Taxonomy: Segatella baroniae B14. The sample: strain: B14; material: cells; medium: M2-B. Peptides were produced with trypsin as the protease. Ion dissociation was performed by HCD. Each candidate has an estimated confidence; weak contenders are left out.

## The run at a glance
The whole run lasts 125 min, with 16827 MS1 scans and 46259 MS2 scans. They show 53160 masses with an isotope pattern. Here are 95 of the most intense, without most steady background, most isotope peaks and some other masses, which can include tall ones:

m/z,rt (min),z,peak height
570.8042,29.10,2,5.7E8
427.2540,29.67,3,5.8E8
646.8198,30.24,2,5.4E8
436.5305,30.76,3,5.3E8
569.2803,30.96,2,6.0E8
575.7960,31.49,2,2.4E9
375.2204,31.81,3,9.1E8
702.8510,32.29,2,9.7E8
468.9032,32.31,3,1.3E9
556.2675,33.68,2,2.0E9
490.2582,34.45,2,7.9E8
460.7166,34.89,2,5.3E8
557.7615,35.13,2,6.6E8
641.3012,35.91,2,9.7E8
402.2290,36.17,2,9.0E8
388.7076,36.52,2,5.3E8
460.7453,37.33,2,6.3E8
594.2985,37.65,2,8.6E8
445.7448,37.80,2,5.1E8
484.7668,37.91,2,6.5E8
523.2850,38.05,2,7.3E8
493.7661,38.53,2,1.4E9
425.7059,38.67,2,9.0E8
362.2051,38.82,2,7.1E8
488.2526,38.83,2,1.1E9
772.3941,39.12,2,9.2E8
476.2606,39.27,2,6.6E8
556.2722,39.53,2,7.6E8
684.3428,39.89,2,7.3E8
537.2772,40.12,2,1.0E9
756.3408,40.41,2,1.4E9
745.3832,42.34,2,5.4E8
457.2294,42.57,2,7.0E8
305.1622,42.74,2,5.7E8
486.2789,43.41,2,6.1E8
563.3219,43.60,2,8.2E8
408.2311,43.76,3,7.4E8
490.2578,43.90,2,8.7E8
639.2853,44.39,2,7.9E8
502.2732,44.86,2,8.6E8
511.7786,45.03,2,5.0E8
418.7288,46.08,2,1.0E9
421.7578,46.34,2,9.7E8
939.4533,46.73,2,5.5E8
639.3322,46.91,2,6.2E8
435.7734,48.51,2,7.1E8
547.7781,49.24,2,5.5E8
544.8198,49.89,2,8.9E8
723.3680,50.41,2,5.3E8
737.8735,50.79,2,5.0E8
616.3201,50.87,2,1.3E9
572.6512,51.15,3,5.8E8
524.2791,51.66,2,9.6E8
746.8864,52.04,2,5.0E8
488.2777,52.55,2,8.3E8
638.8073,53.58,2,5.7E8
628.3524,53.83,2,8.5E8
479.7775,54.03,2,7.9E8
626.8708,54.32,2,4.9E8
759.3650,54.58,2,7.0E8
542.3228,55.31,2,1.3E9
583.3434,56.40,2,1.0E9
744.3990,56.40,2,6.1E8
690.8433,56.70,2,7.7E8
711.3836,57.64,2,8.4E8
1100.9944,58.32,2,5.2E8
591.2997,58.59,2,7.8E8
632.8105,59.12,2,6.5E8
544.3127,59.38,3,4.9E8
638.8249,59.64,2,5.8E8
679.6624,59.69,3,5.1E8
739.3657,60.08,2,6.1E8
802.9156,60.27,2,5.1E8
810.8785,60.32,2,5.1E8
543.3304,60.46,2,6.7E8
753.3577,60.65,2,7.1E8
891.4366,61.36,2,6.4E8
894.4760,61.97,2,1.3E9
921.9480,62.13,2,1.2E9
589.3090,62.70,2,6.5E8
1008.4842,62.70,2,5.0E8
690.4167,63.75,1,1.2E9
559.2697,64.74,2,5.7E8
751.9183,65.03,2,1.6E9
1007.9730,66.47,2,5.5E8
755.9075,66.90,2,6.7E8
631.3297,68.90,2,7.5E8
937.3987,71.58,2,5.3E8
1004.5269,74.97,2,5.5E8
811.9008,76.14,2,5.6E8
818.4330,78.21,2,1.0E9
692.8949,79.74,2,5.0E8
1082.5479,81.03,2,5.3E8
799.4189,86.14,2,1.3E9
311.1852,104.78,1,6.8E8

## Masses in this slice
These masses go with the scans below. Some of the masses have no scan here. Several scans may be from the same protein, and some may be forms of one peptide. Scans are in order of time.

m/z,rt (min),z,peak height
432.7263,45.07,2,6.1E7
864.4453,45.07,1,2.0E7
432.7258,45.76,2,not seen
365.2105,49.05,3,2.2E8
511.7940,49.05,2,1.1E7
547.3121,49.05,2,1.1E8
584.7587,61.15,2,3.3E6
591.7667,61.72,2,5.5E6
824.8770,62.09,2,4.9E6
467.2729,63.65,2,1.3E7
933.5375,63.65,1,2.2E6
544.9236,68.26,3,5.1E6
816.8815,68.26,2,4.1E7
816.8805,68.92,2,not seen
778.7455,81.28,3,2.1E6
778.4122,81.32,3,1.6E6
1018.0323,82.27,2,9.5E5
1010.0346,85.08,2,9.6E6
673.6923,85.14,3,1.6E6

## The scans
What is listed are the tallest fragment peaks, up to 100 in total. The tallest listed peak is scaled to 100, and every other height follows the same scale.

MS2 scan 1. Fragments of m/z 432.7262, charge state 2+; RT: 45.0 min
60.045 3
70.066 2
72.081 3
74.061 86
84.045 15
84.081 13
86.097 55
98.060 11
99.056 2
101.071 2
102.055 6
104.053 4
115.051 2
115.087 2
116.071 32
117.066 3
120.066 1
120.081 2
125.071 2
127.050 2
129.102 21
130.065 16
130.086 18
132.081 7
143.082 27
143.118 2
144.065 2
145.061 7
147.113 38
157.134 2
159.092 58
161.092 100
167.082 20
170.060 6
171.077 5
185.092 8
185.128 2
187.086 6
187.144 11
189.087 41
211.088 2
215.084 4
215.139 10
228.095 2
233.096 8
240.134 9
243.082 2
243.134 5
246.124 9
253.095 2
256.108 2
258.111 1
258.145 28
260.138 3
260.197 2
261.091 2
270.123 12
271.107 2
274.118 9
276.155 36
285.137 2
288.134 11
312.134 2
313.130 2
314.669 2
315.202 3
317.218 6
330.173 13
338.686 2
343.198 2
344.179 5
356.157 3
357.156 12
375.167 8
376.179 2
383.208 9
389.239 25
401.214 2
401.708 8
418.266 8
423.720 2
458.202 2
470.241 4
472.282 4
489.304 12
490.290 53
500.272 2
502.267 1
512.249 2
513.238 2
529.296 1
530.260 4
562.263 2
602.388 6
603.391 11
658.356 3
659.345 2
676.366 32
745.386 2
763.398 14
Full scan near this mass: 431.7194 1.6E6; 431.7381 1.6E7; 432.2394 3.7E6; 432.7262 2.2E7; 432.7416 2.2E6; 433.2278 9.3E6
Proposed peptides:
* TSWTIEK (0.99)
From: Putative flavin reductase domain protein (PBR_1279, D8DTM8, Segatella baroniae)
What each peak is:
a2	161.092
a1	74.061
imm. W	159.092
imm. L/I	86.097
y4	490.290
b2	189.087
y1	147.113
y2	276.155
y5	676.366
y2-H2O	258.145
y3	389.239
y1-H2O	129.102
y1-NH3	130.086
imm. E-H2O	84.045
y6	763.398
imm. K-NH3	84.081
y5-NH3++	330.173
WT-H2O internal	270.123
b3-H2O	357.156
WT internal	288.134
TI-CO internal	187.144
TI internal	215.139
SW-CO internal	246.124
SW internal	274.118
b3	375.167
imm. E	102.055
IE internal	243.134
TIE internal	344.179
b2-H2O	171.077
WTIE internal	530.260
y5-H2O	658.356
imm. S	60.045
WT-CO internal	260.138
y5-NH3	659.345
b4-H2O	458.202
y6-H2O	745.386
SW-H2O internal	256.108
y5++	338.686
parent-H2O++	423.720
Likely co-fragmented peptide: EMLATGIK/2 at m/z 431.74, with y2 260.197, b2 261.091, y3 317.218, y4 418.266, y5 489.304, y6 602.388

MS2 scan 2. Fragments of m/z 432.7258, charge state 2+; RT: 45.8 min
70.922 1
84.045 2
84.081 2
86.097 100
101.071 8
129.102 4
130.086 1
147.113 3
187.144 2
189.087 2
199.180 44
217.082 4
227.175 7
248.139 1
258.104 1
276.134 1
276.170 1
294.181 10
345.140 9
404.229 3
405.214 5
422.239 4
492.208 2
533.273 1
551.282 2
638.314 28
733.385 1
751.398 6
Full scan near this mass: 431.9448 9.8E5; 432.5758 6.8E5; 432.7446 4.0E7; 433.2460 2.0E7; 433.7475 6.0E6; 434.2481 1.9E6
Proposed peptides:
* TSWTIEK (0.80)
From: Putative flavin reductase domain protein (PBR_1279, D8DTM8, Segatella baroniae), if the peptide is right
What each peak is:
imm. L/I	86.097
y1-H2O	129.102
y1	147.113
imm. K-NH3	84.081
imm. E-H2O	84.045
b2	189.087
y1-NH3	130.086
Likely co-fragmented peptide: LLSEQFK/2 at m/z 432.74, with b2 227.175, y2 294.181, y3 422.239, y4 551.282, y5 638.314, y6 751.398

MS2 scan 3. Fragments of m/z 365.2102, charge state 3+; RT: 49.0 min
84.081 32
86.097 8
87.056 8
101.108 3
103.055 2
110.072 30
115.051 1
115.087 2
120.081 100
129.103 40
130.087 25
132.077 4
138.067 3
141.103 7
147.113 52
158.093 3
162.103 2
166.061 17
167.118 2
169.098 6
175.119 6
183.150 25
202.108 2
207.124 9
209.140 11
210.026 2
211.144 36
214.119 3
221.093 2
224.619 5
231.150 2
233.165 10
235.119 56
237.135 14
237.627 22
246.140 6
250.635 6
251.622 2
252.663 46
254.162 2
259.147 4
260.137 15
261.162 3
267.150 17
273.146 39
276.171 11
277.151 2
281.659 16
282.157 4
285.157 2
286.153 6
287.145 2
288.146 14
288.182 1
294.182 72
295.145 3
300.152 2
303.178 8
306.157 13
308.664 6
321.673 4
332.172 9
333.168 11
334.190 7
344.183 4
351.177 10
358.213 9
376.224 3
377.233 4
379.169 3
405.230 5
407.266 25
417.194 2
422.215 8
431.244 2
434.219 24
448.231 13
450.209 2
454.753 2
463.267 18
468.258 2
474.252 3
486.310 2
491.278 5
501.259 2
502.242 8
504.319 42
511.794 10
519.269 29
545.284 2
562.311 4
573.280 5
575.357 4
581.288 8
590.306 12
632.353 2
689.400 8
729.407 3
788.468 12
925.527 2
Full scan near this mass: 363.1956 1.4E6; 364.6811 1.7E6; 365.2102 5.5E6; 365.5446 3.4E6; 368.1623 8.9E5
Proposed peptides:
* APHVNAPLFK (0.99)
From: Putative flavin reductase domain protein (PBR_1279, D8DTM8, Segatella baroniae)
What each peak is:
imm. F	120.081
y2	294.182
PH internal	235.119
y1	147.113
y4++	252.663
y4	504.319
y1-H2O	129.103
PL internal	211.144
imm. K-NH3	84.081
imm. H	110.072
b5	519.269
y3	407.266
PL-CO internal	183.150
y1-NH3	130.087
y8++	463.267
b5++	260.137
HV internal	237.135
b3-H2O	288.146
b3	306.157
PHVN internal	448.231
y7	788.468
b6	590.306
y2-H2O	276.171
HV-CO internal	209.140
LF-CO internal	233.165
y9++	511.794
HVN internal	351.177
PLF internal	358.213
PH-CO internal	207.124
imm. L/I	86.097
y6	689.400
b5-NH3	502.242
imm. N	87.056
HVNA internal	422.215
PHV internal	334.190
a2	141.103
b2	169.098
b4	405.230
b6-NH3	573.280
a6	562.311
y5	575.357
a4	377.233
b7++	344.183
LF internal	261.162
imm. K	101.108
VN internal	214.119
b5-H2O	501.259
b5-NH3++	251.622
VNA internal	285.157
y8	925.527
y8-NH3++	454.753
y4-H2O	486.310
b6-NH3++	287.145
y5++	288.182

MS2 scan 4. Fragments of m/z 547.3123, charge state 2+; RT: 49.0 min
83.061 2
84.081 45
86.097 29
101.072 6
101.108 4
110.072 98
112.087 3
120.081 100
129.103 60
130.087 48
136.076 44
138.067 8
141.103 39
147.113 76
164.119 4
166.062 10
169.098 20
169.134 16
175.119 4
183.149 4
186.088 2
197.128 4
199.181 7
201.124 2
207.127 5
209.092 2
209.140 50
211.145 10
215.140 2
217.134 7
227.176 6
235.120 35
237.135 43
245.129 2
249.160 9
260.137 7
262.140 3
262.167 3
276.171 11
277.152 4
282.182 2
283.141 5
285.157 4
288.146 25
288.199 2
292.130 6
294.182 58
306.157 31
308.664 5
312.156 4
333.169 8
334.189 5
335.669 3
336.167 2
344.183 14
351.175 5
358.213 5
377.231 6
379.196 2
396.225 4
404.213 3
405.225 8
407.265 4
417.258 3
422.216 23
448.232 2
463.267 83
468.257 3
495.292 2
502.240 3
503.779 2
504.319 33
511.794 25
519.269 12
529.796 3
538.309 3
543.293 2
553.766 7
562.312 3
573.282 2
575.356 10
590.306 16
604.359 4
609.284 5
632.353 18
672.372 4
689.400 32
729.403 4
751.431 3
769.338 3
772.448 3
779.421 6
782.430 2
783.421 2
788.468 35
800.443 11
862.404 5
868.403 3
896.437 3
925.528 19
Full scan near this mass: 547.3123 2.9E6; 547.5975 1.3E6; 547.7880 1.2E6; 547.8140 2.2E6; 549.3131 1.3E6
Same neutral mass as scan 3, at another charge and at about the same time. The peaks in common include scan 3's y3, y4, y5, y6, y7, y8, y8++ and y9++.
Proposed peptides:
* APHVNAPLFK (0.99)
From: Putative flavin reductase domain protein (PBR_1279, D8DTM8, Segatella baroniae)
What each peak is:
imm. F	120.081
imm. H	110.072
y8++	463.267
y1	147.113
y1-H2O	129.103
y2	294.182
HV-CO internal	209.140
y1-NH3	130.087
imm. K-NH3	84.081
HV internal	237.135
a2	141.103
y7	788.468
PH internal	235.120
y4	504.319
y6	689.400
b3	306.157
imm. L/I	86.097
b3-H2O	288.146
y9++	511.794
HVNA internal	422.216
b2	169.098
y8	925.528
b6	590.306
b7++	344.183
b5	519.269
b8	800.443
y2-H2O	276.171
PL internal	211.145
y5	575.356
b4	405.225
b5++	260.137
a4	377.231
HVN internal	351.175
NAP internal	283.141
PLF internal	358.213
PHV internal	334.189
PL-CO internal	183.149
NAPL internal	396.225
y2-NH3	277.152
y6-NH3	672.372
imm. K	101.108
VNA internal	285.157
y3	407.265
a8	772.448
parent-H2O++	538.309
a6	562.312
b7-NH3++	335.669
b5-NH3	502.240
b8-H2O	782.430
b8-NH3	783.421
APL internal	282.182
NA internal	186.088
b6-NH3	573.282
PHVN internal	448.232

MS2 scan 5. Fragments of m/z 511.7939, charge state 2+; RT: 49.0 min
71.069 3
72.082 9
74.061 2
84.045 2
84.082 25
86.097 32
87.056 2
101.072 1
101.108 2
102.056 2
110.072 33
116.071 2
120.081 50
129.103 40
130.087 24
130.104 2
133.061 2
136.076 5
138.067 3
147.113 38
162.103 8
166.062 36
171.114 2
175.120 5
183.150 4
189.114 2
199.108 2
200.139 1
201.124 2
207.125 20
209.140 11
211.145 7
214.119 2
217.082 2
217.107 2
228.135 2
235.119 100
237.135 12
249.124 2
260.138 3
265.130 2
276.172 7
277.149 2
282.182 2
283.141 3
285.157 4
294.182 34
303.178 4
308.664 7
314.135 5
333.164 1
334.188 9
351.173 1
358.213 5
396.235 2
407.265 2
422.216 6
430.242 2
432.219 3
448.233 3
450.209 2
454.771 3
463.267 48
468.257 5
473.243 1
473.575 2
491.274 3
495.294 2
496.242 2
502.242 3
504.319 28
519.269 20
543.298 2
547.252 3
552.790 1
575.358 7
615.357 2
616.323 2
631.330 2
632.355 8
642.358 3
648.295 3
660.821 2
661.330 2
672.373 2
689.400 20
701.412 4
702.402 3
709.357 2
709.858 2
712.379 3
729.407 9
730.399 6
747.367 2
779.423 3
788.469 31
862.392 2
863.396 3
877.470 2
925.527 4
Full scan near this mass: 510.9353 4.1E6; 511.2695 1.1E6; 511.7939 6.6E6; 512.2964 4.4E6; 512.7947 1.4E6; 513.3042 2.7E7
Relative to scan 3, this peptide measures about 71.04 Da lighter. The two peak together, so the shorter may have broken off the longer in the ion source. Shared peaks include scan 3's y2, y3, y4, y5, y6, y7, y8 and y8++. Moved by the same mass, divided by the ion's charge: that scan's b3 to 235.119 (b2 here), b4 to 334.188 (b3 here), b5 to 448.233 (b4 here), b6 to 519.269 (b5 here), b7++ to 308.664 (b6++ here).
Proposed peptides:
* PHVNAPLFK (0.99)
From: Putative flavin reductase domain protein (PBR_1279, D8DTM8, Segatella baroniae)
What each peak is:
b2	235.119
imm. F	120.081
y8++	463.267
y1-H2O	129.103
y1	147.113
y2	294.182
imm. H	110.072
imm. L/I	86.097
y7	788.469
y4	504.319
imm. K-NH3	84.082
y1-NH3	130.087
a2	207.125
b5	519.269
y6	689.400
HV internal	237.135
HV-CO internal	209.140
b7	729.407
b3	334.188
imm. V	72.082
PL internal	211.145
b6++	308.664
y5	575.358
y2-H2O	276.172
HVNA internal	422.216
PLF internal	358.213
y8	925.527
PL-CO internal	183.150
a7	701.412
VNA internal	285.157
b4	448.233
a5	491.274
b5++	260.138
NAP internal	283.141
b5-NH3	502.242
b7-NH3	712.379
y1-H2O isotope	130.104
imm. K	101.108
y3	407.265
imm. N	87.056
b6	616.323
APL internal	282.182
b2-H2O	217.107
VN internal	214.119
y6-NH3	672.373

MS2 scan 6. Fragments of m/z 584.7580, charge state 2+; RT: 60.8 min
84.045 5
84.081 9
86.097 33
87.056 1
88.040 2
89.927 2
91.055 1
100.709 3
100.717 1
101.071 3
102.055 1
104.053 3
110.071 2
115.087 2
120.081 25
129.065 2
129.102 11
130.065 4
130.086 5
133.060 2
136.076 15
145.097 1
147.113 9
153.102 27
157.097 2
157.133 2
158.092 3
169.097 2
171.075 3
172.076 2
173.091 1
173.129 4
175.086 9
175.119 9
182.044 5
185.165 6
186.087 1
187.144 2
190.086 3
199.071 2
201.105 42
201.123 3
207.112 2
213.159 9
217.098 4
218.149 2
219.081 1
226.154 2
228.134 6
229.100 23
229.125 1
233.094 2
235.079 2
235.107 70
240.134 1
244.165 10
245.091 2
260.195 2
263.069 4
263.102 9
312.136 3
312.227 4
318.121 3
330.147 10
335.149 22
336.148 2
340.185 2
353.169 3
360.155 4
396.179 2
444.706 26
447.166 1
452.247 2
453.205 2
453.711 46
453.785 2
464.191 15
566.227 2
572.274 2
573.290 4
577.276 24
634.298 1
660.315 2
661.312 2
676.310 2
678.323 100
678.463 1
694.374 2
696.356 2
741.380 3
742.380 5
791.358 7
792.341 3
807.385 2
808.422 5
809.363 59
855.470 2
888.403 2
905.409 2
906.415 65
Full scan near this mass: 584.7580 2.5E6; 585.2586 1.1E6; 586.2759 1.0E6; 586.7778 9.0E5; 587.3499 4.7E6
Proposed peptides:
* DFPMTLEC[+57.0215]R (0.99)
From: Putative flavin reductase domain protein (PBR_1279, D8DTM8, Segatella baroniae)
What each peak is:
y5	678.323
a2	235.107
y7	906.415
y6	809.363
y7++	453.711
PM-CO internal	201.105
imm. L/I	86.097
y7-H2O++	444.706
imm. F	120.081
y4	577.276
PM internal	229.100
y2	335.149
y3	464.191
PMT internal	330.147
b2	263.102
y1	175.119
y6-H2O	791.358
imm. E-H2O	84.045
b3	360.155
y2-NH3	318.121
y6-NH3	792.341
PMT-H2O internal	312.136
imm. M	104.053
y1-NH3	158.092
y7-H2O	888.403
a1	88.040
y5-H2O	660.315
MT internal	233.094
y6-H2O++	396.179
PMTLE internal	572.274
b2-H2O	245.091
y3-NH3	447.166
imm. E	102.055

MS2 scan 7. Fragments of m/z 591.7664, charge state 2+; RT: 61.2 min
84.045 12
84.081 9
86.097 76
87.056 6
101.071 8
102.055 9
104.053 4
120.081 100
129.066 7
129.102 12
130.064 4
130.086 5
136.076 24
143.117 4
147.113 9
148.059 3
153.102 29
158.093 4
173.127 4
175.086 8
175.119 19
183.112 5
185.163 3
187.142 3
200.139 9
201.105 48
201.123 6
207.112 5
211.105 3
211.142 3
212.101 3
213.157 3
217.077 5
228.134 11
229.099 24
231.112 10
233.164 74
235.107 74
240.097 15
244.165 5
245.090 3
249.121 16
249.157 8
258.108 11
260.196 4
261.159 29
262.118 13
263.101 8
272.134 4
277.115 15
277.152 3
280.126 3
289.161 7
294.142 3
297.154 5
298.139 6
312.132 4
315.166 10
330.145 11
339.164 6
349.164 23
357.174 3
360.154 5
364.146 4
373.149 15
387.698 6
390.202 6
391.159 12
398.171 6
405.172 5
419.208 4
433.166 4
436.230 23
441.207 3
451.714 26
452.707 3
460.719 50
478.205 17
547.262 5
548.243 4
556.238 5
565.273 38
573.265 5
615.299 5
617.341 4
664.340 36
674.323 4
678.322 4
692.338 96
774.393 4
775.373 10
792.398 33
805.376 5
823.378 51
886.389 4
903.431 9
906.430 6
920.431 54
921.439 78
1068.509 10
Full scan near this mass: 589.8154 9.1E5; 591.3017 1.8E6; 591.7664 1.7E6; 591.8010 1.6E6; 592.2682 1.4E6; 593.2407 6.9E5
Compared with scan 6, the neutral mass is about 14.02 Da heavier. Recurring here: that scan's b2, b3 and y1. Shifted by that mass: scan 6's y2 to 349.164, y3 to 478.205, y5 to 692.338, y6 to 823.378, y7 to 920.431.
Proposed peptides:
* DFPMTLEC[+71.0371]R (0.90)
From: Putative flavin reductase domain protein (PBR_1279, D8DTM8, Segatella baroniae)
What each peak is:
imm. F	120.081
y5	692.338
imm. L/I	86.097
a2	235.107
y7	920.431
y6	823.378
y7++	460.719
PM-CO internal	201.105
y7-H2O++	451.714
PM internal	229.099
y2	349.164
y1	175.119
y3	478.205
imm. E-H2O	84.045
PMT internal	330.145
imm. E	102.055
b2	263.101
b3	360.154
y1-NH3	158.093
imm. M	104.053
y5-H2O	674.323
b2-H2O	245.090

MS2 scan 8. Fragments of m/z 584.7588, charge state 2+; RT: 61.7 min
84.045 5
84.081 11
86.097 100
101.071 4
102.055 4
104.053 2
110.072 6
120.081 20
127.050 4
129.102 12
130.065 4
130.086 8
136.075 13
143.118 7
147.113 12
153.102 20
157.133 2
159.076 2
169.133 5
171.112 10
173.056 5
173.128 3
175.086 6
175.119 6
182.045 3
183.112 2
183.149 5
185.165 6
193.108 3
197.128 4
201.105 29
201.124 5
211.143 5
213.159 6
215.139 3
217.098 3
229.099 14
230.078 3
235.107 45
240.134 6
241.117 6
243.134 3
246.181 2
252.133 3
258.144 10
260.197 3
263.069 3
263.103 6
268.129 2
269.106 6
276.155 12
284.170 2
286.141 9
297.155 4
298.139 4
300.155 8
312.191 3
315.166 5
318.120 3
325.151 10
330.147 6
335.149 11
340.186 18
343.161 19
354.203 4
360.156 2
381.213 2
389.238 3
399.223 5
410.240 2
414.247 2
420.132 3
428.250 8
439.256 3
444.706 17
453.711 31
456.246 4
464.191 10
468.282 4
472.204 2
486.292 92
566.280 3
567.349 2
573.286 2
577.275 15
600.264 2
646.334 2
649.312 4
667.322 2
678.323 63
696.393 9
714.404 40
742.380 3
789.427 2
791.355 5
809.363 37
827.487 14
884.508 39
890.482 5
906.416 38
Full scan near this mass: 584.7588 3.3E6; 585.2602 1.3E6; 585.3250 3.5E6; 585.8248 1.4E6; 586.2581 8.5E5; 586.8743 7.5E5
The same precursor as scan 6. Recurring here: scan 6's y1, y2, y3, y4, y5, y6, y7 and y7++.
Proposed peptides:
* DFPMTLEC[+57.0215]R (0.99)
From: Putative flavin reductase domain protein (PBR_1279, D8DTM8, Segatella baroniae)
What each peak is:
imm. L/I	86.097
y5	678.323
a2	235.107
y7	906.416
y6	809.363
y7++	453.711
imm. F	120.081
y7-H2O++	444.706
y4	577.275
y2	335.149
y3	464.191
PMT internal	330.147
y1	175.119
b2	263.103
imm. E-H2O	84.045
y6-H2O	791.355
imm. E	102.055
y2-NH3	318.120
imm. M	104.053
b3	360.156
Likely co-fragmented peptide: GDLGIEVPIEK/2 at m/z 585.32, with y1 147.113, b2 173.056, y2 276.155, b3 286.141, b4 343.161, y3 389.238, b5 456.246, y4 486.292, y6 714.404, y7 827.487, y8 884.508

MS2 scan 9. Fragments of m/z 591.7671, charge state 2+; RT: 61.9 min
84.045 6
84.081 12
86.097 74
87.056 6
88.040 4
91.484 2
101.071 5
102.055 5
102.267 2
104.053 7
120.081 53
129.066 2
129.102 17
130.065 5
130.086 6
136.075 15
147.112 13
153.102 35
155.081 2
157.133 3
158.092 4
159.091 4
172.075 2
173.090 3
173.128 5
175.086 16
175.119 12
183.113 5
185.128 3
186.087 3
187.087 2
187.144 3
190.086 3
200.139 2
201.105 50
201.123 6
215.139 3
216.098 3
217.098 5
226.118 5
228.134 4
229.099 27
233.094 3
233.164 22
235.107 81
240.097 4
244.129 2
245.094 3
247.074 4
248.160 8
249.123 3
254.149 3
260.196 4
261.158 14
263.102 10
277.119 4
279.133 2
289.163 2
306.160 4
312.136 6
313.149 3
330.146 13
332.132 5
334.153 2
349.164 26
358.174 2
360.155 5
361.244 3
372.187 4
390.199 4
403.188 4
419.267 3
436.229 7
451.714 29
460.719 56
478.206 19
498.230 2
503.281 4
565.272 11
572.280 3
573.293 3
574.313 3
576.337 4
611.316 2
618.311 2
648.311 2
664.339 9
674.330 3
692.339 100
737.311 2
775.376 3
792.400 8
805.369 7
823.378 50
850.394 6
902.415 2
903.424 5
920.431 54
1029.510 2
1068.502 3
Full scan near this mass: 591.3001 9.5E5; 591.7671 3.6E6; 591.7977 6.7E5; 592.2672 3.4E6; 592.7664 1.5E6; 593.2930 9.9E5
The same precursor as scan 7. Shared peaks include scan 7's b3, y1, y2, y3, y5, y6, y7 and y7++.
Proposed peptides:
* DFPMTLEC[+71.0371]R (0.90)
From: Putative flavin reductase domain protein (PBR_1279, D8DTM8, Segatella baroniae)
What each peak is:
y5	692.339
a2	235.107
imm. L/I	86.097
y7++	460.719
y7	920.431
imm. F	120.081
PM-CO internal	201.105
y6	823.378
y7-H2O++	451.714
PM internal	229.099
y2	349.164
y3	478.206
PMT internal	330.146
y1	175.119
b2	263.102
y6-H2O	805.369
imm. M	104.053
imm. E-H2O	84.045
PMT-H2O internal	312.136
b3	360.155
imm. E	102.055
a1	88.040
y6-H2O++	403.188
y1-NH3	158.092
y5-H2O	674.330
TL internal	215.139
MT internal	233.094
TL-CO internal	187.144
b2-H2O	245.094
y7-H2O	902.415

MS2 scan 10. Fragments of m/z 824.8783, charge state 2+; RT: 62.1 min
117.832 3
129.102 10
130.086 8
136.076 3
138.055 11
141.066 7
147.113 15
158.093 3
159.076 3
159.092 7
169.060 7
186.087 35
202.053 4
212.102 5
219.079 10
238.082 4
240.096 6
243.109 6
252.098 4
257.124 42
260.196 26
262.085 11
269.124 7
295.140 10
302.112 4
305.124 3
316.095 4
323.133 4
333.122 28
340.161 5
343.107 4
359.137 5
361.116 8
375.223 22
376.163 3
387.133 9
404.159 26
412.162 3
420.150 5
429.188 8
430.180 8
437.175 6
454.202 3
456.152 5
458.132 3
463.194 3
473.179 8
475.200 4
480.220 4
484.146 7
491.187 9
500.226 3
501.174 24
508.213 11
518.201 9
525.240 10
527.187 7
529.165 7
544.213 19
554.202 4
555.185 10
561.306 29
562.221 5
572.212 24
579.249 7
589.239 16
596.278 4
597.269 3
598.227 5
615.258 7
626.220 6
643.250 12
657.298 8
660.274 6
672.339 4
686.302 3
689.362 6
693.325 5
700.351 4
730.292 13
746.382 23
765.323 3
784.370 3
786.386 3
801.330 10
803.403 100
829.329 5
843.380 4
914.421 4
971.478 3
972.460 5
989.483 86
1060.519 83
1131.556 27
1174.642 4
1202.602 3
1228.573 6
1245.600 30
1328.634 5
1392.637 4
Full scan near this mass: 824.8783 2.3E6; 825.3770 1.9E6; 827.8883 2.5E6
Proposed peptides:
* ANAM[+15.9949]NAAWGGQWDLK (0.99)
From: Putative flavin reductase domain protein (PBR_1279, D8DTM8, Segatella baroniae)
What each peak is:
y7	803.403
y8	989.483
y9	1060.519
b3	257.124
b2	186.087
y11	1245.600
y4	561.306
NAM[+15.9949] internal	333.122
y10	1131.556
b4	404.159
y2	260.196
b6-NH3	572.212
b5-NH3	501.174
y6	746.382
y3	375.223
b6	589.239
y1	147.113
b7-NH3	643.250
M[+15.9949]N internal	262.085
b6-CH4SO	525.240
AM[+15.9949] internal	219.079
y1-H2O	129.102
b4-NH3	387.133
b5	518.201
WGGQ internal	429.188
y1-NH3	130.086
b2-NH3	169.060
imm. W	159.092
GGQ internal	243.109
b7	660.274
y5	689.362
b3-NH3	240.096
y11-NH3	1228.573
y12-CH4SO	1328.634
y8-NH3	972.460
b8-NH3	829.329
b4-CH4SO	340.161
y5-NH3	672.339
WD internal	302.112
b7-CH4SO	596.278
y12	1392.637
y8-H2O	971.478
b5-CH4SO	454.202
a4	376.163
a2	158.093

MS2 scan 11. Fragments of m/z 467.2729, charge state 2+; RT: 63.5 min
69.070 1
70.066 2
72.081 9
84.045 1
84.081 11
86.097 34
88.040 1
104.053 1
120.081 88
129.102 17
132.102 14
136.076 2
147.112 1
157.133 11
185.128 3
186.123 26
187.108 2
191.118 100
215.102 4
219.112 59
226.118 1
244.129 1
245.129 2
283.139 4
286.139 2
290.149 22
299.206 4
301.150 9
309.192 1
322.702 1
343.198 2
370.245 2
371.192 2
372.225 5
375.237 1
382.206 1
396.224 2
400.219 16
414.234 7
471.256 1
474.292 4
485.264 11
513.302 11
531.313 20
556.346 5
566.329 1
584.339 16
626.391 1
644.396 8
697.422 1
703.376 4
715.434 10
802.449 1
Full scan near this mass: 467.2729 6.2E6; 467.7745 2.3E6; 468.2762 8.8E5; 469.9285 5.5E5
Proposed peptides:
* AFAIGKDVI (0.99)
From: Putative flavin reductase domain protein (PBR_1279, D8DTM8, Segatella baroniae)
What each peak is:
a2	191.118
imm. F	120.081
b2	219.112
imm. L/I	86.097
GK internal	186.123
b3	290.149
y5	531.313
GKDV internal	400.219
y1	132.102
y5-H2O	513.302
imm. K-NH3	84.081
AI-CO internal	157.133
y7	715.434
GKD internal	301.150
imm. V	72.081
y6	644.396
IGKD internal	414.234
b7	703.376
y4	474.292
IGK internal	299.206
DV internal	215.102
AI internal	185.128
KDV internal	343.198
AIGK internal	370.245
DV-CO internal	187.108
b8	802.449
y7-H2O	697.422
KD internal	244.129
imm. D	88.040
y6-H2O	626.391
y6++	322.702

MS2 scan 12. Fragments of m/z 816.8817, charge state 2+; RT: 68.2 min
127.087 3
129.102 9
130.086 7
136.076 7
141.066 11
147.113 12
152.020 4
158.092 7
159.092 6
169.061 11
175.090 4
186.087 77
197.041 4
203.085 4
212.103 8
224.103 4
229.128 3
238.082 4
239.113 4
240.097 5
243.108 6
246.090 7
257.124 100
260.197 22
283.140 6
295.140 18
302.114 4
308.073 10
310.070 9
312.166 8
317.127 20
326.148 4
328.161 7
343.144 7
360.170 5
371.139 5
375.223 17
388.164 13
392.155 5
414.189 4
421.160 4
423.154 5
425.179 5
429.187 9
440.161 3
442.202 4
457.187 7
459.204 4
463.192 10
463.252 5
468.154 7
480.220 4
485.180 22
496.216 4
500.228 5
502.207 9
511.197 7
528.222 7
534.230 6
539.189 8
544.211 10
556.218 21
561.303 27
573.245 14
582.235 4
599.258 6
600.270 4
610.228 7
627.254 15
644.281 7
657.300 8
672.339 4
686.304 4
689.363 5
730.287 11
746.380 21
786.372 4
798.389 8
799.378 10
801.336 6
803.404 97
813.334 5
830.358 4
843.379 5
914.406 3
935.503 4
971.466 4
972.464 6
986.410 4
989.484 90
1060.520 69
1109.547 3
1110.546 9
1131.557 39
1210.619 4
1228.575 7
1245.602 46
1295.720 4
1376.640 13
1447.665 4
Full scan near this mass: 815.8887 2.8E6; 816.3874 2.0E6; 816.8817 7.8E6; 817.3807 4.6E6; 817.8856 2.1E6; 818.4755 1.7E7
Relative to scan 10, this peptide measures about 15.99 Da lighter. Shared peaks include scan 10's y4, y5, y6, y7, y8, y9, y10 and y11. Moved by the same mass: that scan's b4 to 388.164, b5 to 502.207, b6 to 573.245, b7 to 644.281, y12 to 1376.640.
Proposed peptides:
* ANAMNAAWGGQWDLK (0.98)
From: Putative flavin reductase domain protein (PBR_1279, D8DTM8, Segatella baroniae)
What each peak is:
b3	257.124
y7	803.404
y8	989.484
b2	186.087
y9	1060.520
y11	1245.602
y10	1131.557
y4	561.303
b5-NH3	485.180
y2	260.197
b6-NH3	556.218
y6	746.380
NAM internal	317.127
y3	375.223
b7-NH3	627.254
b6	573.245
b4	388.164
y12	1376.640
y1	147.113
b2-NH3	169.061
WGGQ internal	429.187
y1-H2O	129.102
b5	502.207
y11-NH3	1228.575
y1-NH3	130.086
b7	644.281
a2	158.092
MN internal	246.090
imm. W	159.092
GGQ internal	243.108
y8-NH3	972.464
b4-NH3	371.139
b8-NH3	813.334
b3-NH3	240.097
y5	689.363
a4	360.170
y5-NH3	672.339
y13	1447.665
y7-NH3	786.372
AM-CO internal	175.090
WD internal	302.114
b3-H2O	239.113
b8	830.358
y8-H2O	971.466
AM internal	203.085
a3	229.128

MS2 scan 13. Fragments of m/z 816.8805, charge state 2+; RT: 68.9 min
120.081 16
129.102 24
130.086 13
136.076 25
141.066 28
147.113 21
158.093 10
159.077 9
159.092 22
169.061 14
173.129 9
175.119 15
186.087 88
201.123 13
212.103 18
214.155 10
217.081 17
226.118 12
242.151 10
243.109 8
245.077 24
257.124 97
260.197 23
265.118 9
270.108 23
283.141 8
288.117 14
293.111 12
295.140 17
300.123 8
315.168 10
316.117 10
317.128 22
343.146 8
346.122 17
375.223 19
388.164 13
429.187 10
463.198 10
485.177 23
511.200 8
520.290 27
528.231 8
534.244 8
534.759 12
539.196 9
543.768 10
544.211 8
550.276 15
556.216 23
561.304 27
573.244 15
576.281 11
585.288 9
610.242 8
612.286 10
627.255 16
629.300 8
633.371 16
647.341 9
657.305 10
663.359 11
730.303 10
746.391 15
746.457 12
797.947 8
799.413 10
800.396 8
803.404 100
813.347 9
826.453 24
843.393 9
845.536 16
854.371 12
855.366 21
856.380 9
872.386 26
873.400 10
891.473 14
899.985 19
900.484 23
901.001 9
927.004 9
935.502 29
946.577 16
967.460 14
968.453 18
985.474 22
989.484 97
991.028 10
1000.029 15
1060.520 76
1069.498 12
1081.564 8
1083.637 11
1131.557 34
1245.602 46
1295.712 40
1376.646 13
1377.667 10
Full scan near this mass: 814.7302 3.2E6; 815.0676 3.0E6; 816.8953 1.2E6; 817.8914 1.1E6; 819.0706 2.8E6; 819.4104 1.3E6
Same precursor as scan 12. Recurring here: scan 12's y3, y4, y7, y8, y9, y10, y11 and y12.
Proposed peptides:
* ANAMNAAWGGQWDLK (0.99)
From: Putative flavin reductase domain protein (PBR_1279, D8DTM8, Segatella baroniae)
What each peak is:
y7	803.404
y8	989.484
b3	257.124
b2	186.087
y9	1060.520
y11	1245.602
y10	1131.557
y4	561.304
y1-H2O	129.102
b5-NH3	485.177
y2	260.197
b6-NH3	556.216
imm. W	159.092
NAM internal	317.128
y1	147.113
y3	375.223
b7-NH3	627.255
b6	573.244
b2-NH3	169.061
y1-NH3	130.086
b4	388.164
y12	1376.646
WGGQ internal	429.187
a2	158.093
GGQ internal	243.109

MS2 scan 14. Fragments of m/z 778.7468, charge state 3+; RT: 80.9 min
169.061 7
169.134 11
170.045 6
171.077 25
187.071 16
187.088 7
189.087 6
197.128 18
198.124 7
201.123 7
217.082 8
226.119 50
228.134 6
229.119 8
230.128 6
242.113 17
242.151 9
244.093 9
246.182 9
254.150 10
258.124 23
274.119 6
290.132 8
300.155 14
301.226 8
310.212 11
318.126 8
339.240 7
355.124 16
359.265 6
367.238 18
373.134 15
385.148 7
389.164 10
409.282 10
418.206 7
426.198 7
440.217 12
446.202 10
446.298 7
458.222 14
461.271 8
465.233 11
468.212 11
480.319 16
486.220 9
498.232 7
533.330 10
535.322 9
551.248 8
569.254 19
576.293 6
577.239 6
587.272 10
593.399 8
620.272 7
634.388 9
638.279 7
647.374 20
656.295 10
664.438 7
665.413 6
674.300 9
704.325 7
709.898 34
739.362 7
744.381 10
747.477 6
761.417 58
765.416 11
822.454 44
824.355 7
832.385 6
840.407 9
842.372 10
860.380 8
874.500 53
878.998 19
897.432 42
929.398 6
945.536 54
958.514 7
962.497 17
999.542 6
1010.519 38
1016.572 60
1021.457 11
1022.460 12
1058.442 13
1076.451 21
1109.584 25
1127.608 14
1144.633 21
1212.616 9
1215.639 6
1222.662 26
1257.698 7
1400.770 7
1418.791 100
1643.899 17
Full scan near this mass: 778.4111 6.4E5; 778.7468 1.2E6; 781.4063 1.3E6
Proposed peptides:
* STAWMLPQPVLVIGTYDKEGK as its M+1 isotope (0.99)
From: Putative flavin reductase domain protein (PBR_1279, D8DTM8, Segatella baroniae)
What each peak is:
y13	1418.791
y15++	822.454
y8	897.432
y9	1010.519
y13++	709.898
y11	1222.662
y10	1109.584
b2-H2O	171.077
y16++	878.998
b3-H2O	242.113
y15	1643.899
y8-H2O++	440.217
y14-NH3++	765.416
PVL internal	310.212
PVLV internal	409.282
b4	446.202
AWM internal	389.164
y7	840.407
PQPVL internal	535.322
PQPVLV internal	634.388
y4	461.271
y6	739.362
y13-H2O	1400.770
a4	418.206
b2	189.087
b5	577.239
y5	576.293

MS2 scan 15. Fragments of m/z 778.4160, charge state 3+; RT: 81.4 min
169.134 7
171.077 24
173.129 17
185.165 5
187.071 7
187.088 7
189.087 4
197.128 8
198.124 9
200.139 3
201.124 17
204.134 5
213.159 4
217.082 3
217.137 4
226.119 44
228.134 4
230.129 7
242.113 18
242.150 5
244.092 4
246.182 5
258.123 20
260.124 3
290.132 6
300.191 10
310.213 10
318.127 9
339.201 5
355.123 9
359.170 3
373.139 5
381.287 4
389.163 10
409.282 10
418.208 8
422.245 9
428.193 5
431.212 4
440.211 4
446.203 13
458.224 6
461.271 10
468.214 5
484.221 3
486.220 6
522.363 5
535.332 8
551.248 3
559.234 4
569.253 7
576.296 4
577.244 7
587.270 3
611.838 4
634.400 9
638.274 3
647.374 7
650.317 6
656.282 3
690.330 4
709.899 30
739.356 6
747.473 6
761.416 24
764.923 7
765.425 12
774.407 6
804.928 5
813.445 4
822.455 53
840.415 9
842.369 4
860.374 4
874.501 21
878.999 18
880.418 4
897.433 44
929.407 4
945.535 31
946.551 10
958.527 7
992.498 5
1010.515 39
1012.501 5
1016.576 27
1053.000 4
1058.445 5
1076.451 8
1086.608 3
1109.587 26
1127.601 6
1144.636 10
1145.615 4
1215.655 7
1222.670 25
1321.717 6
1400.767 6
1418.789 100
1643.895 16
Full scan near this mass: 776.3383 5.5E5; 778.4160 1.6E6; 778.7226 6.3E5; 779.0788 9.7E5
Proposed peptides:
* STAWMLPQPVLVIGTYDKEGK (0.90)
From: Putative flavin reductase domain protein (PBR_1279, D8DTM8, Segatella baroniae)
What each peak is:
y13	1418.789
y15++	822.455
PQ internal	226.119
y8	897.433
y9	1010.515
y13++	709.899
y10	1109.587
y11	1222.670
b2-H2O	171.077
AW internal	258.123
y16++	878.999
b3-H2O	242.113
y15	1643.895
b4	446.203
y14-H2O++ isotope	765.425
PVLV internal	409.282
AWM internal	389.163
y4	461.271
PVL internal	310.213
WM internal	318.127
PQ-CO internal	198.124
y7	840.415
a4	418.208
PV internal	197.128
AW-CO internal	230.129
PV-CO internal	169.134
y14-H2O++	764.923
b5	577.244
y6	739.356
WM-CO internal	290.132
y13-H2O	1400.767
b4-H2O	428.193
PVLVI internal	522.363
y2	204.134
LPQ internal	339.201
VL-CO internal	185.165
b9	1012.501
y9-H2O	992.498
b6	690.330
WML internal	431.212
y5	576.296
y8-H2O++	440.211
b2	189.087
b5-H2O	559.234
VL internal	213.159
y15-H2O++	813.445
y11++	611.838
b3	260.124
TAW internal	359.170
Likely co-fragmented peptide: EGGEITSWSELQAALNNSSIVK/3 at m/z 778.39, with b2 187.071, b3 244.092, y2 246.182, b5 486.220, b6 587.270, y6 647.374, y7 761.416, b8 860.374, y8 874.501, y9 945.535, y10 1016.576, b10 1076.451, y11 1144.636

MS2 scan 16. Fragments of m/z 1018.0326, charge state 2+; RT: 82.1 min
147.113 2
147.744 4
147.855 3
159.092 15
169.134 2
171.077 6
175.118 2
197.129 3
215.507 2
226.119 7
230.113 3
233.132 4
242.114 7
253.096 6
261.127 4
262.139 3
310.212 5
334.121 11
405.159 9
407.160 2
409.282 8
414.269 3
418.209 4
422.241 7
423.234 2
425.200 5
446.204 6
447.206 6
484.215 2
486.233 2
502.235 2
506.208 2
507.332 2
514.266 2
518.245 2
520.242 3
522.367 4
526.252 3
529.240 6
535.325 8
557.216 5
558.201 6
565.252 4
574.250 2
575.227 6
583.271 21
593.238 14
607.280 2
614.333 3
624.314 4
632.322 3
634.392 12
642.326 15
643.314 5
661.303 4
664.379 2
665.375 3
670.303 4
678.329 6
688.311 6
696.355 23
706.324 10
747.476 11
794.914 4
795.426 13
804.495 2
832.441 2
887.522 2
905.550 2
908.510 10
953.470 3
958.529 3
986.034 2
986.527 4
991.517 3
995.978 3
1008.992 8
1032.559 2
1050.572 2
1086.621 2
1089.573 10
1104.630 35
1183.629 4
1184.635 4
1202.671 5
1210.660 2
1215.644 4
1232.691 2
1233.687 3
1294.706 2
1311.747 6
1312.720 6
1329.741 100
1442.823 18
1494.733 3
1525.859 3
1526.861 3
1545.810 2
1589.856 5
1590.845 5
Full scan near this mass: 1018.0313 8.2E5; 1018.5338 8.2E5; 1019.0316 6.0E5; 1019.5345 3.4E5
Proposed peptides:
* STAWM[+15.9949]LPQPVLVIGTYDK (0.99)
From: Putative flavin reductase domain protein (PBR_1279, D8DTM8, Segatella baroniae)
What each peak is:
y12	1329.741
y10	1104.630
y6	696.355
y5	583.271
y13	1442.823
imm. W	159.092
b6-CH4SO	642.326
b5	593.238
y7	795.426
PQPVLV internal	634.392
WM[+15.9949] internal	334.121
b6	706.324
y8	908.510
AWM[+15.9949] internal	405.159
PQPVL internal	535.325
PVLV internal	409.282
PQPV internal	422.241
PQ internal	226.119
b3-H2O	242.114
WM[+15.9949]L internal	447.206
b4	446.204
b5-H2O	575.227
b5-CH4SO	529.240
b2-H2O	171.077
a6	678.329
y12-NH3	1312.720
b6-H2O	688.311
y3	425.200
PVL internal	310.212
y14	1589.856
M[+15.9949]L-CO internal	233.132
parent-CH4SO++ isotope	986.527
M[+15.9949]L internal	261.127
a4	418.209
PVLVI internal	522.367
y2	262.139
y4	526.252
y14-CH4SO isotope	1526.861
y11 isotope	1233.687
y14-CH4SO	1525.859
y12++	665.375
PV internal	197.129
y10-H2O	1086.621
AWM[+15.9949]L internal	518.245
TAWM[+15.9949] internal	506.208
y11	1232.691
parent-CH4SO++	986.034
y1	147.113
PV-CO internal	169.134

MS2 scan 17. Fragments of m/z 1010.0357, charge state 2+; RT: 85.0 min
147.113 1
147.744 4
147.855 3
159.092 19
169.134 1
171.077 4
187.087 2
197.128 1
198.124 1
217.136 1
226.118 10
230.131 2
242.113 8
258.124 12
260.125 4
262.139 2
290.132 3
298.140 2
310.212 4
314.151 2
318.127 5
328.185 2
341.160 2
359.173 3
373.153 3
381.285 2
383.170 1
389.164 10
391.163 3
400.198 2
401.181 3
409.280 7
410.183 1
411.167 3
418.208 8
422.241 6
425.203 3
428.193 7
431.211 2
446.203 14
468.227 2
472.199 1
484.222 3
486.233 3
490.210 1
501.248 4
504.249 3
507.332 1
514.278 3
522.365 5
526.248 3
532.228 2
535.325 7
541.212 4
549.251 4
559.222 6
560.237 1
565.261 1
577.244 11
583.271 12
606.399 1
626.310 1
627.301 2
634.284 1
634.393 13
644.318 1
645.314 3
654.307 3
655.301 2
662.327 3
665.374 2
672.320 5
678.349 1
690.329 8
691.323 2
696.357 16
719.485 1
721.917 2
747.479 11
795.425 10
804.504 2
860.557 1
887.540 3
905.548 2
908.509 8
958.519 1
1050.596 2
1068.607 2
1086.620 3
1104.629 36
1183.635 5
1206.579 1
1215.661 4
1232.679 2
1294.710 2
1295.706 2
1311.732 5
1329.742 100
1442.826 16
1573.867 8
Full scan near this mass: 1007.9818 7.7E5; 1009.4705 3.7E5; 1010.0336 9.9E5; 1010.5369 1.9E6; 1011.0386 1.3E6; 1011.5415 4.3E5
Relative to scan 16, this peptide measures about 15.99 Da lighter. Recurring here: that scan's y6, y7, y8, y10, y11, y12, y12++ and y13. Moved by the same mass: scan 16's b5 to 577.244, b6 to 690.329, y14 to 1573.867.
Proposed peptides:
* STAWMLPQPVLVIGTYDK (0.99)
From: Putative flavin reductase domain protein (PBR_1279, D8DTM8, Segatella baroniae)
What each peak is:
y12	1329.742
y10	1104.629
imm. W	159.092
y13	1442.826
y6	696.357
b4	446.203
PQPVLV internal	634.393
AW internal	258.124
y5	583.271
b5	577.244
y7	795.425
PQ internal	226.118
AWM internal	389.164
b3-H2O	242.113
y8	908.509
a4	418.208
y14	1573.867
b6	690.329
PQPVL internal	535.325
PVLV internal	409.280
b4-H2O	428.193
PQPV internal	422.241
PVLVI internal	522.365
WM internal	318.127
b6-H2O	672.320
y12-H2O	1311.732
b2-H2O	171.077
PVL internal	310.212
a5	549.251
b3	260.125
y11-NH3	1215.661
TAW internal	359.173
y10-H2O	1086.620
WM-CO internal	290.132
y3	425.203
y4	526.248
y11	1232.679
AW-CO internal	230.131
y12++	665.374
WML internal	431.211
TAW-H2O internal	341.160
y13++	721.917
y2	262.139
PQ-CO internal	198.124
y6-H2O	678.349
PV internal	197.128
TAWM internal	490.210
y5-H2O	565.261
y1	147.113
PV-CO internal	169.134

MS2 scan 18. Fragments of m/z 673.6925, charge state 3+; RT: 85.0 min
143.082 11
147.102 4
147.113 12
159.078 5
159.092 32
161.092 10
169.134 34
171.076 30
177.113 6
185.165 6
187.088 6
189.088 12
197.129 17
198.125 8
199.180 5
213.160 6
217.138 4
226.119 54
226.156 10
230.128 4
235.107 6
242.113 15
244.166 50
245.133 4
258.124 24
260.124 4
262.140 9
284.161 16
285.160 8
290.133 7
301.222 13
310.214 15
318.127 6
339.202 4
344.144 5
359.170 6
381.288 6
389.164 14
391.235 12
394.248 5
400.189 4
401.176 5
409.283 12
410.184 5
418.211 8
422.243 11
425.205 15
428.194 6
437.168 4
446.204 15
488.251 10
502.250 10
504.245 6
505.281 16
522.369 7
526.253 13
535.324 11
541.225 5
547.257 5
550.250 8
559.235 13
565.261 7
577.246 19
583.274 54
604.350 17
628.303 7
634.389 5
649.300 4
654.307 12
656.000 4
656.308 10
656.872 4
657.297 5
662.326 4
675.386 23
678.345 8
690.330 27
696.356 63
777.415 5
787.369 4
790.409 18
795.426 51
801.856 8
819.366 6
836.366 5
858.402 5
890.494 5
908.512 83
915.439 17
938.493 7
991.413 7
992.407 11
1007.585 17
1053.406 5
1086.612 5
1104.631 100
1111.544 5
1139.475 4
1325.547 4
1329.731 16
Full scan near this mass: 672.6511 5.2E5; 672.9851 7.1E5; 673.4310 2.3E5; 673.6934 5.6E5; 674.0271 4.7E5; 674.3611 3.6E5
The same neutral mass as scan 17, in a different charge state and at about the same time. Recurring here: scan 17's y3, y4, y5, y6, y7, y8, y10 and y12.
Proposed peptides:
* STAWMLPQPVLVIGTYDK (0.99)
From: Putative flavin reductase domain protein (PBR_1279, D8DTM8, Segatella baroniae)
What each peak is:
y10	1104.631
y8	908.512
y6	696.356
PQ internal	226.119
y5	583.274
y7	795.426
PV-CO internal	169.134
imm. W	159.092
b2-H2O	171.076
b6	690.330
AW internal	258.124
b5	577.246
b8	915.439
PV internal	197.129
y9	1007.585
y12	1329.731
PVL internal	310.214
b4	446.204
y3	425.205
b3-H2O	242.113
AWM internal	389.164
y4	526.253
b5-H2O	559.235
PVLV internal	409.283
y1	147.113
b2	189.088
PQPV internal	422.243
PQPVL internal	535.324
a2	161.092
AWML internal	502.250
y2	262.140
y6-H2O	678.345
PQ-CO internal	198.125
a4	418.211
PVLVI internal	522.369
WM-CO internal	290.133
y5-H2O	565.261
WM internal	318.127
VL-CO internal	185.165
TAW internal	359.170
VL internal	213.160
b4-H2O	428.194
PQPVLV internal	634.389
y7-H2O	777.415
y8-H2O	890.494
y10-H2O	1086.612
GT internal	159.078
AW-CO internal	230.128
GTYD internal	437.168
y12-NH3++	656.872
ML-CO internal	217.138
ML internal	245.133
b3	260.124
LPQ internal	339.202

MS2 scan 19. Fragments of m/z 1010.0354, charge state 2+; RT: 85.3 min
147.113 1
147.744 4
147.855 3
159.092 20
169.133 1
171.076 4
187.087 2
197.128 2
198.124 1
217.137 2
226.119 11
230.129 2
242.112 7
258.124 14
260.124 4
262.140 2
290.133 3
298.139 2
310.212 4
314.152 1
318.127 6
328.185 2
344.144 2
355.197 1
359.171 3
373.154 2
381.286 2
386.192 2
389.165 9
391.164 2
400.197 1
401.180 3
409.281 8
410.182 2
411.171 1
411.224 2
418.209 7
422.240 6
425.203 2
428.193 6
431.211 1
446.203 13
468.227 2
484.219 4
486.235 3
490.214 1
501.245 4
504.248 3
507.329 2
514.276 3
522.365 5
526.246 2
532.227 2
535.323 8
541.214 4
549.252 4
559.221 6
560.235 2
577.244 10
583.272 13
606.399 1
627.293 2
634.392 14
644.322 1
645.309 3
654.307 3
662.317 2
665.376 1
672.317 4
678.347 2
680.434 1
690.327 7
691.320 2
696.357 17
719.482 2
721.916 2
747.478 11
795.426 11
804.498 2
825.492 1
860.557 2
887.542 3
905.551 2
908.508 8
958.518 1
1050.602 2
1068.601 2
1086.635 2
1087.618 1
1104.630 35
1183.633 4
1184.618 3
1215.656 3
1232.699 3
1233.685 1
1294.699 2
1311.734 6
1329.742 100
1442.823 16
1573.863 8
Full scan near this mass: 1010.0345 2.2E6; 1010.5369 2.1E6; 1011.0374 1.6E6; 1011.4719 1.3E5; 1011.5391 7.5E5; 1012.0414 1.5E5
Same neutral mass as scan 18, in a different charge state and at about the same time. Shared peaks include that scan's y3, y4, y5, y6, y7, y8, y10 and y12.
Proposed peptides:
* STAWMLPQPVLVIGTYDK (0.99)
From: Putative flavin reductase domain protein (PBR_1279, D8DTM8, Segatella baroniae)
What each peak is:
y12	1329.742
y10	1104.630
imm. W	159.092
y6	696.357
y13	1442.823
PQPVLV internal	634.392
AW internal	258.124
y5	583.272
b4	446.203
y7	795.426
PQ internal	226.119
b5	577.244
AWM internal	389.165
y14	1573.863
PQPVL internal	535.323
y8	908.508
PVLV internal	409.281
a4	418.209
b3-H2O	242.112
b6	690.327
b4-H2O	428.193
PQPV internal	422.240
WM internal	318.127
y12-H2O	1311.734
PVLVI internal	522.365
b6-H2O	672.317
b2-H2O	171.076
PVL internal	310.212
a5	549.252
b3	260.124
TAW internal	359.171
WM-CO internal	290.133
y11	1232.699
y11-NH3	1215.656
y3	425.203
PV internal	197.128
AW-CO internal	230.129
y2	262.140
y4	526.246
y13++	721.916
y6-H2O	678.347
y12++	665.376
WML internal	431.211
PQ-CO internal	198.124
TAWM internal	490.214
PV-CO internal	169.133
y1	147.113

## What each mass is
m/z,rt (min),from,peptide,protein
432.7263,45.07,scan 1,TSWTIEK,Putative flavin reductase domain protein (D8DTM8)
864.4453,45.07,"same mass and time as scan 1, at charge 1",TSWTIEK,Putative flavin reductase domain protein (D8DTM8)
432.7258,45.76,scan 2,TSWTIEK (uncertain),"Putative flavin reductase domain protein (D8DTM8), if the peptide is right"
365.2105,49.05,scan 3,APHVNAPLFK,Putative flavin reductase domain protein (D8DTM8)
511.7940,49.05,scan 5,PHVNAPLFK,Putative flavin reductase domain protein (D8DTM8)
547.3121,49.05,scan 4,APHVNAPLFK,Putative flavin reductase domain protein (D8DTM8)
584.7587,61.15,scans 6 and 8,DFPMTLEC[+57.0215]R,Putative flavin reductase domain protein (D8DTM8)
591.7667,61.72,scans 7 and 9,DFPMTLEC[+71.0371]R,Putative flavin reductase domain protein (D8DTM8)
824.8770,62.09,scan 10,ANAM[+15.9949]NAAWGGQWDLK,Putative flavin reductase domain protein (D8DTM8)
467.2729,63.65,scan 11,AFAIGKDVI,Putative flavin reductase domain protein (D8DTM8)
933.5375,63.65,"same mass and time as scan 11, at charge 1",AFAIGKDVI,Putative flavin reductase domain protein (D8DTM8)
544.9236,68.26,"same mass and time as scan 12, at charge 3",ANAMNAAWGGQWDLK,Putative flavin reductase domain protein (D8DTM8)
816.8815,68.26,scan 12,ANAMNAAWGGQWDLK,Putative flavin reductase domain protein (D8DTM8)
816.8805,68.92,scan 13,ANAMNAAWGGQWDLK,Putative flavin reductase domain protein (D8DTM8)
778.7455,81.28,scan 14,STAWMLPQPVLVIGTYDKEGK as its M+1 isotope,Putative flavin reductase domain protein (D8DTM8)
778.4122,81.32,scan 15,STAWMLPQPVLVIGTYDKEGK,Putative flavin reductase domain protein (D8DTM8)
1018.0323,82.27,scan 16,STAWM[+15.9949]LPQPVLVIGTYDK,Putative flavin reductase domain protein (D8DTM8)
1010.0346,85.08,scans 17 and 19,STAWMLPQPVLVIGTYDK,Putative flavin reductase domain protein (D8DTM8)
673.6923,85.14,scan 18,STAWMLPQPVLVIGTYDK,Putative flavin reductase domain protein (D8DTM8)

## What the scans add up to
- Scans 1, 3, 4, 5, 6, 7, 8, 9, 10, 11, 12, 13, 14, 15, 16, 17, 18 and 19: 8 peptides of Putative flavin reductase domain protein (PBR_1279, D8DTM8, Segatella baroniae). These scans cover residues 31-66, 118-143 and 204-212 of its 212 residues. Scan 2 may belong here too.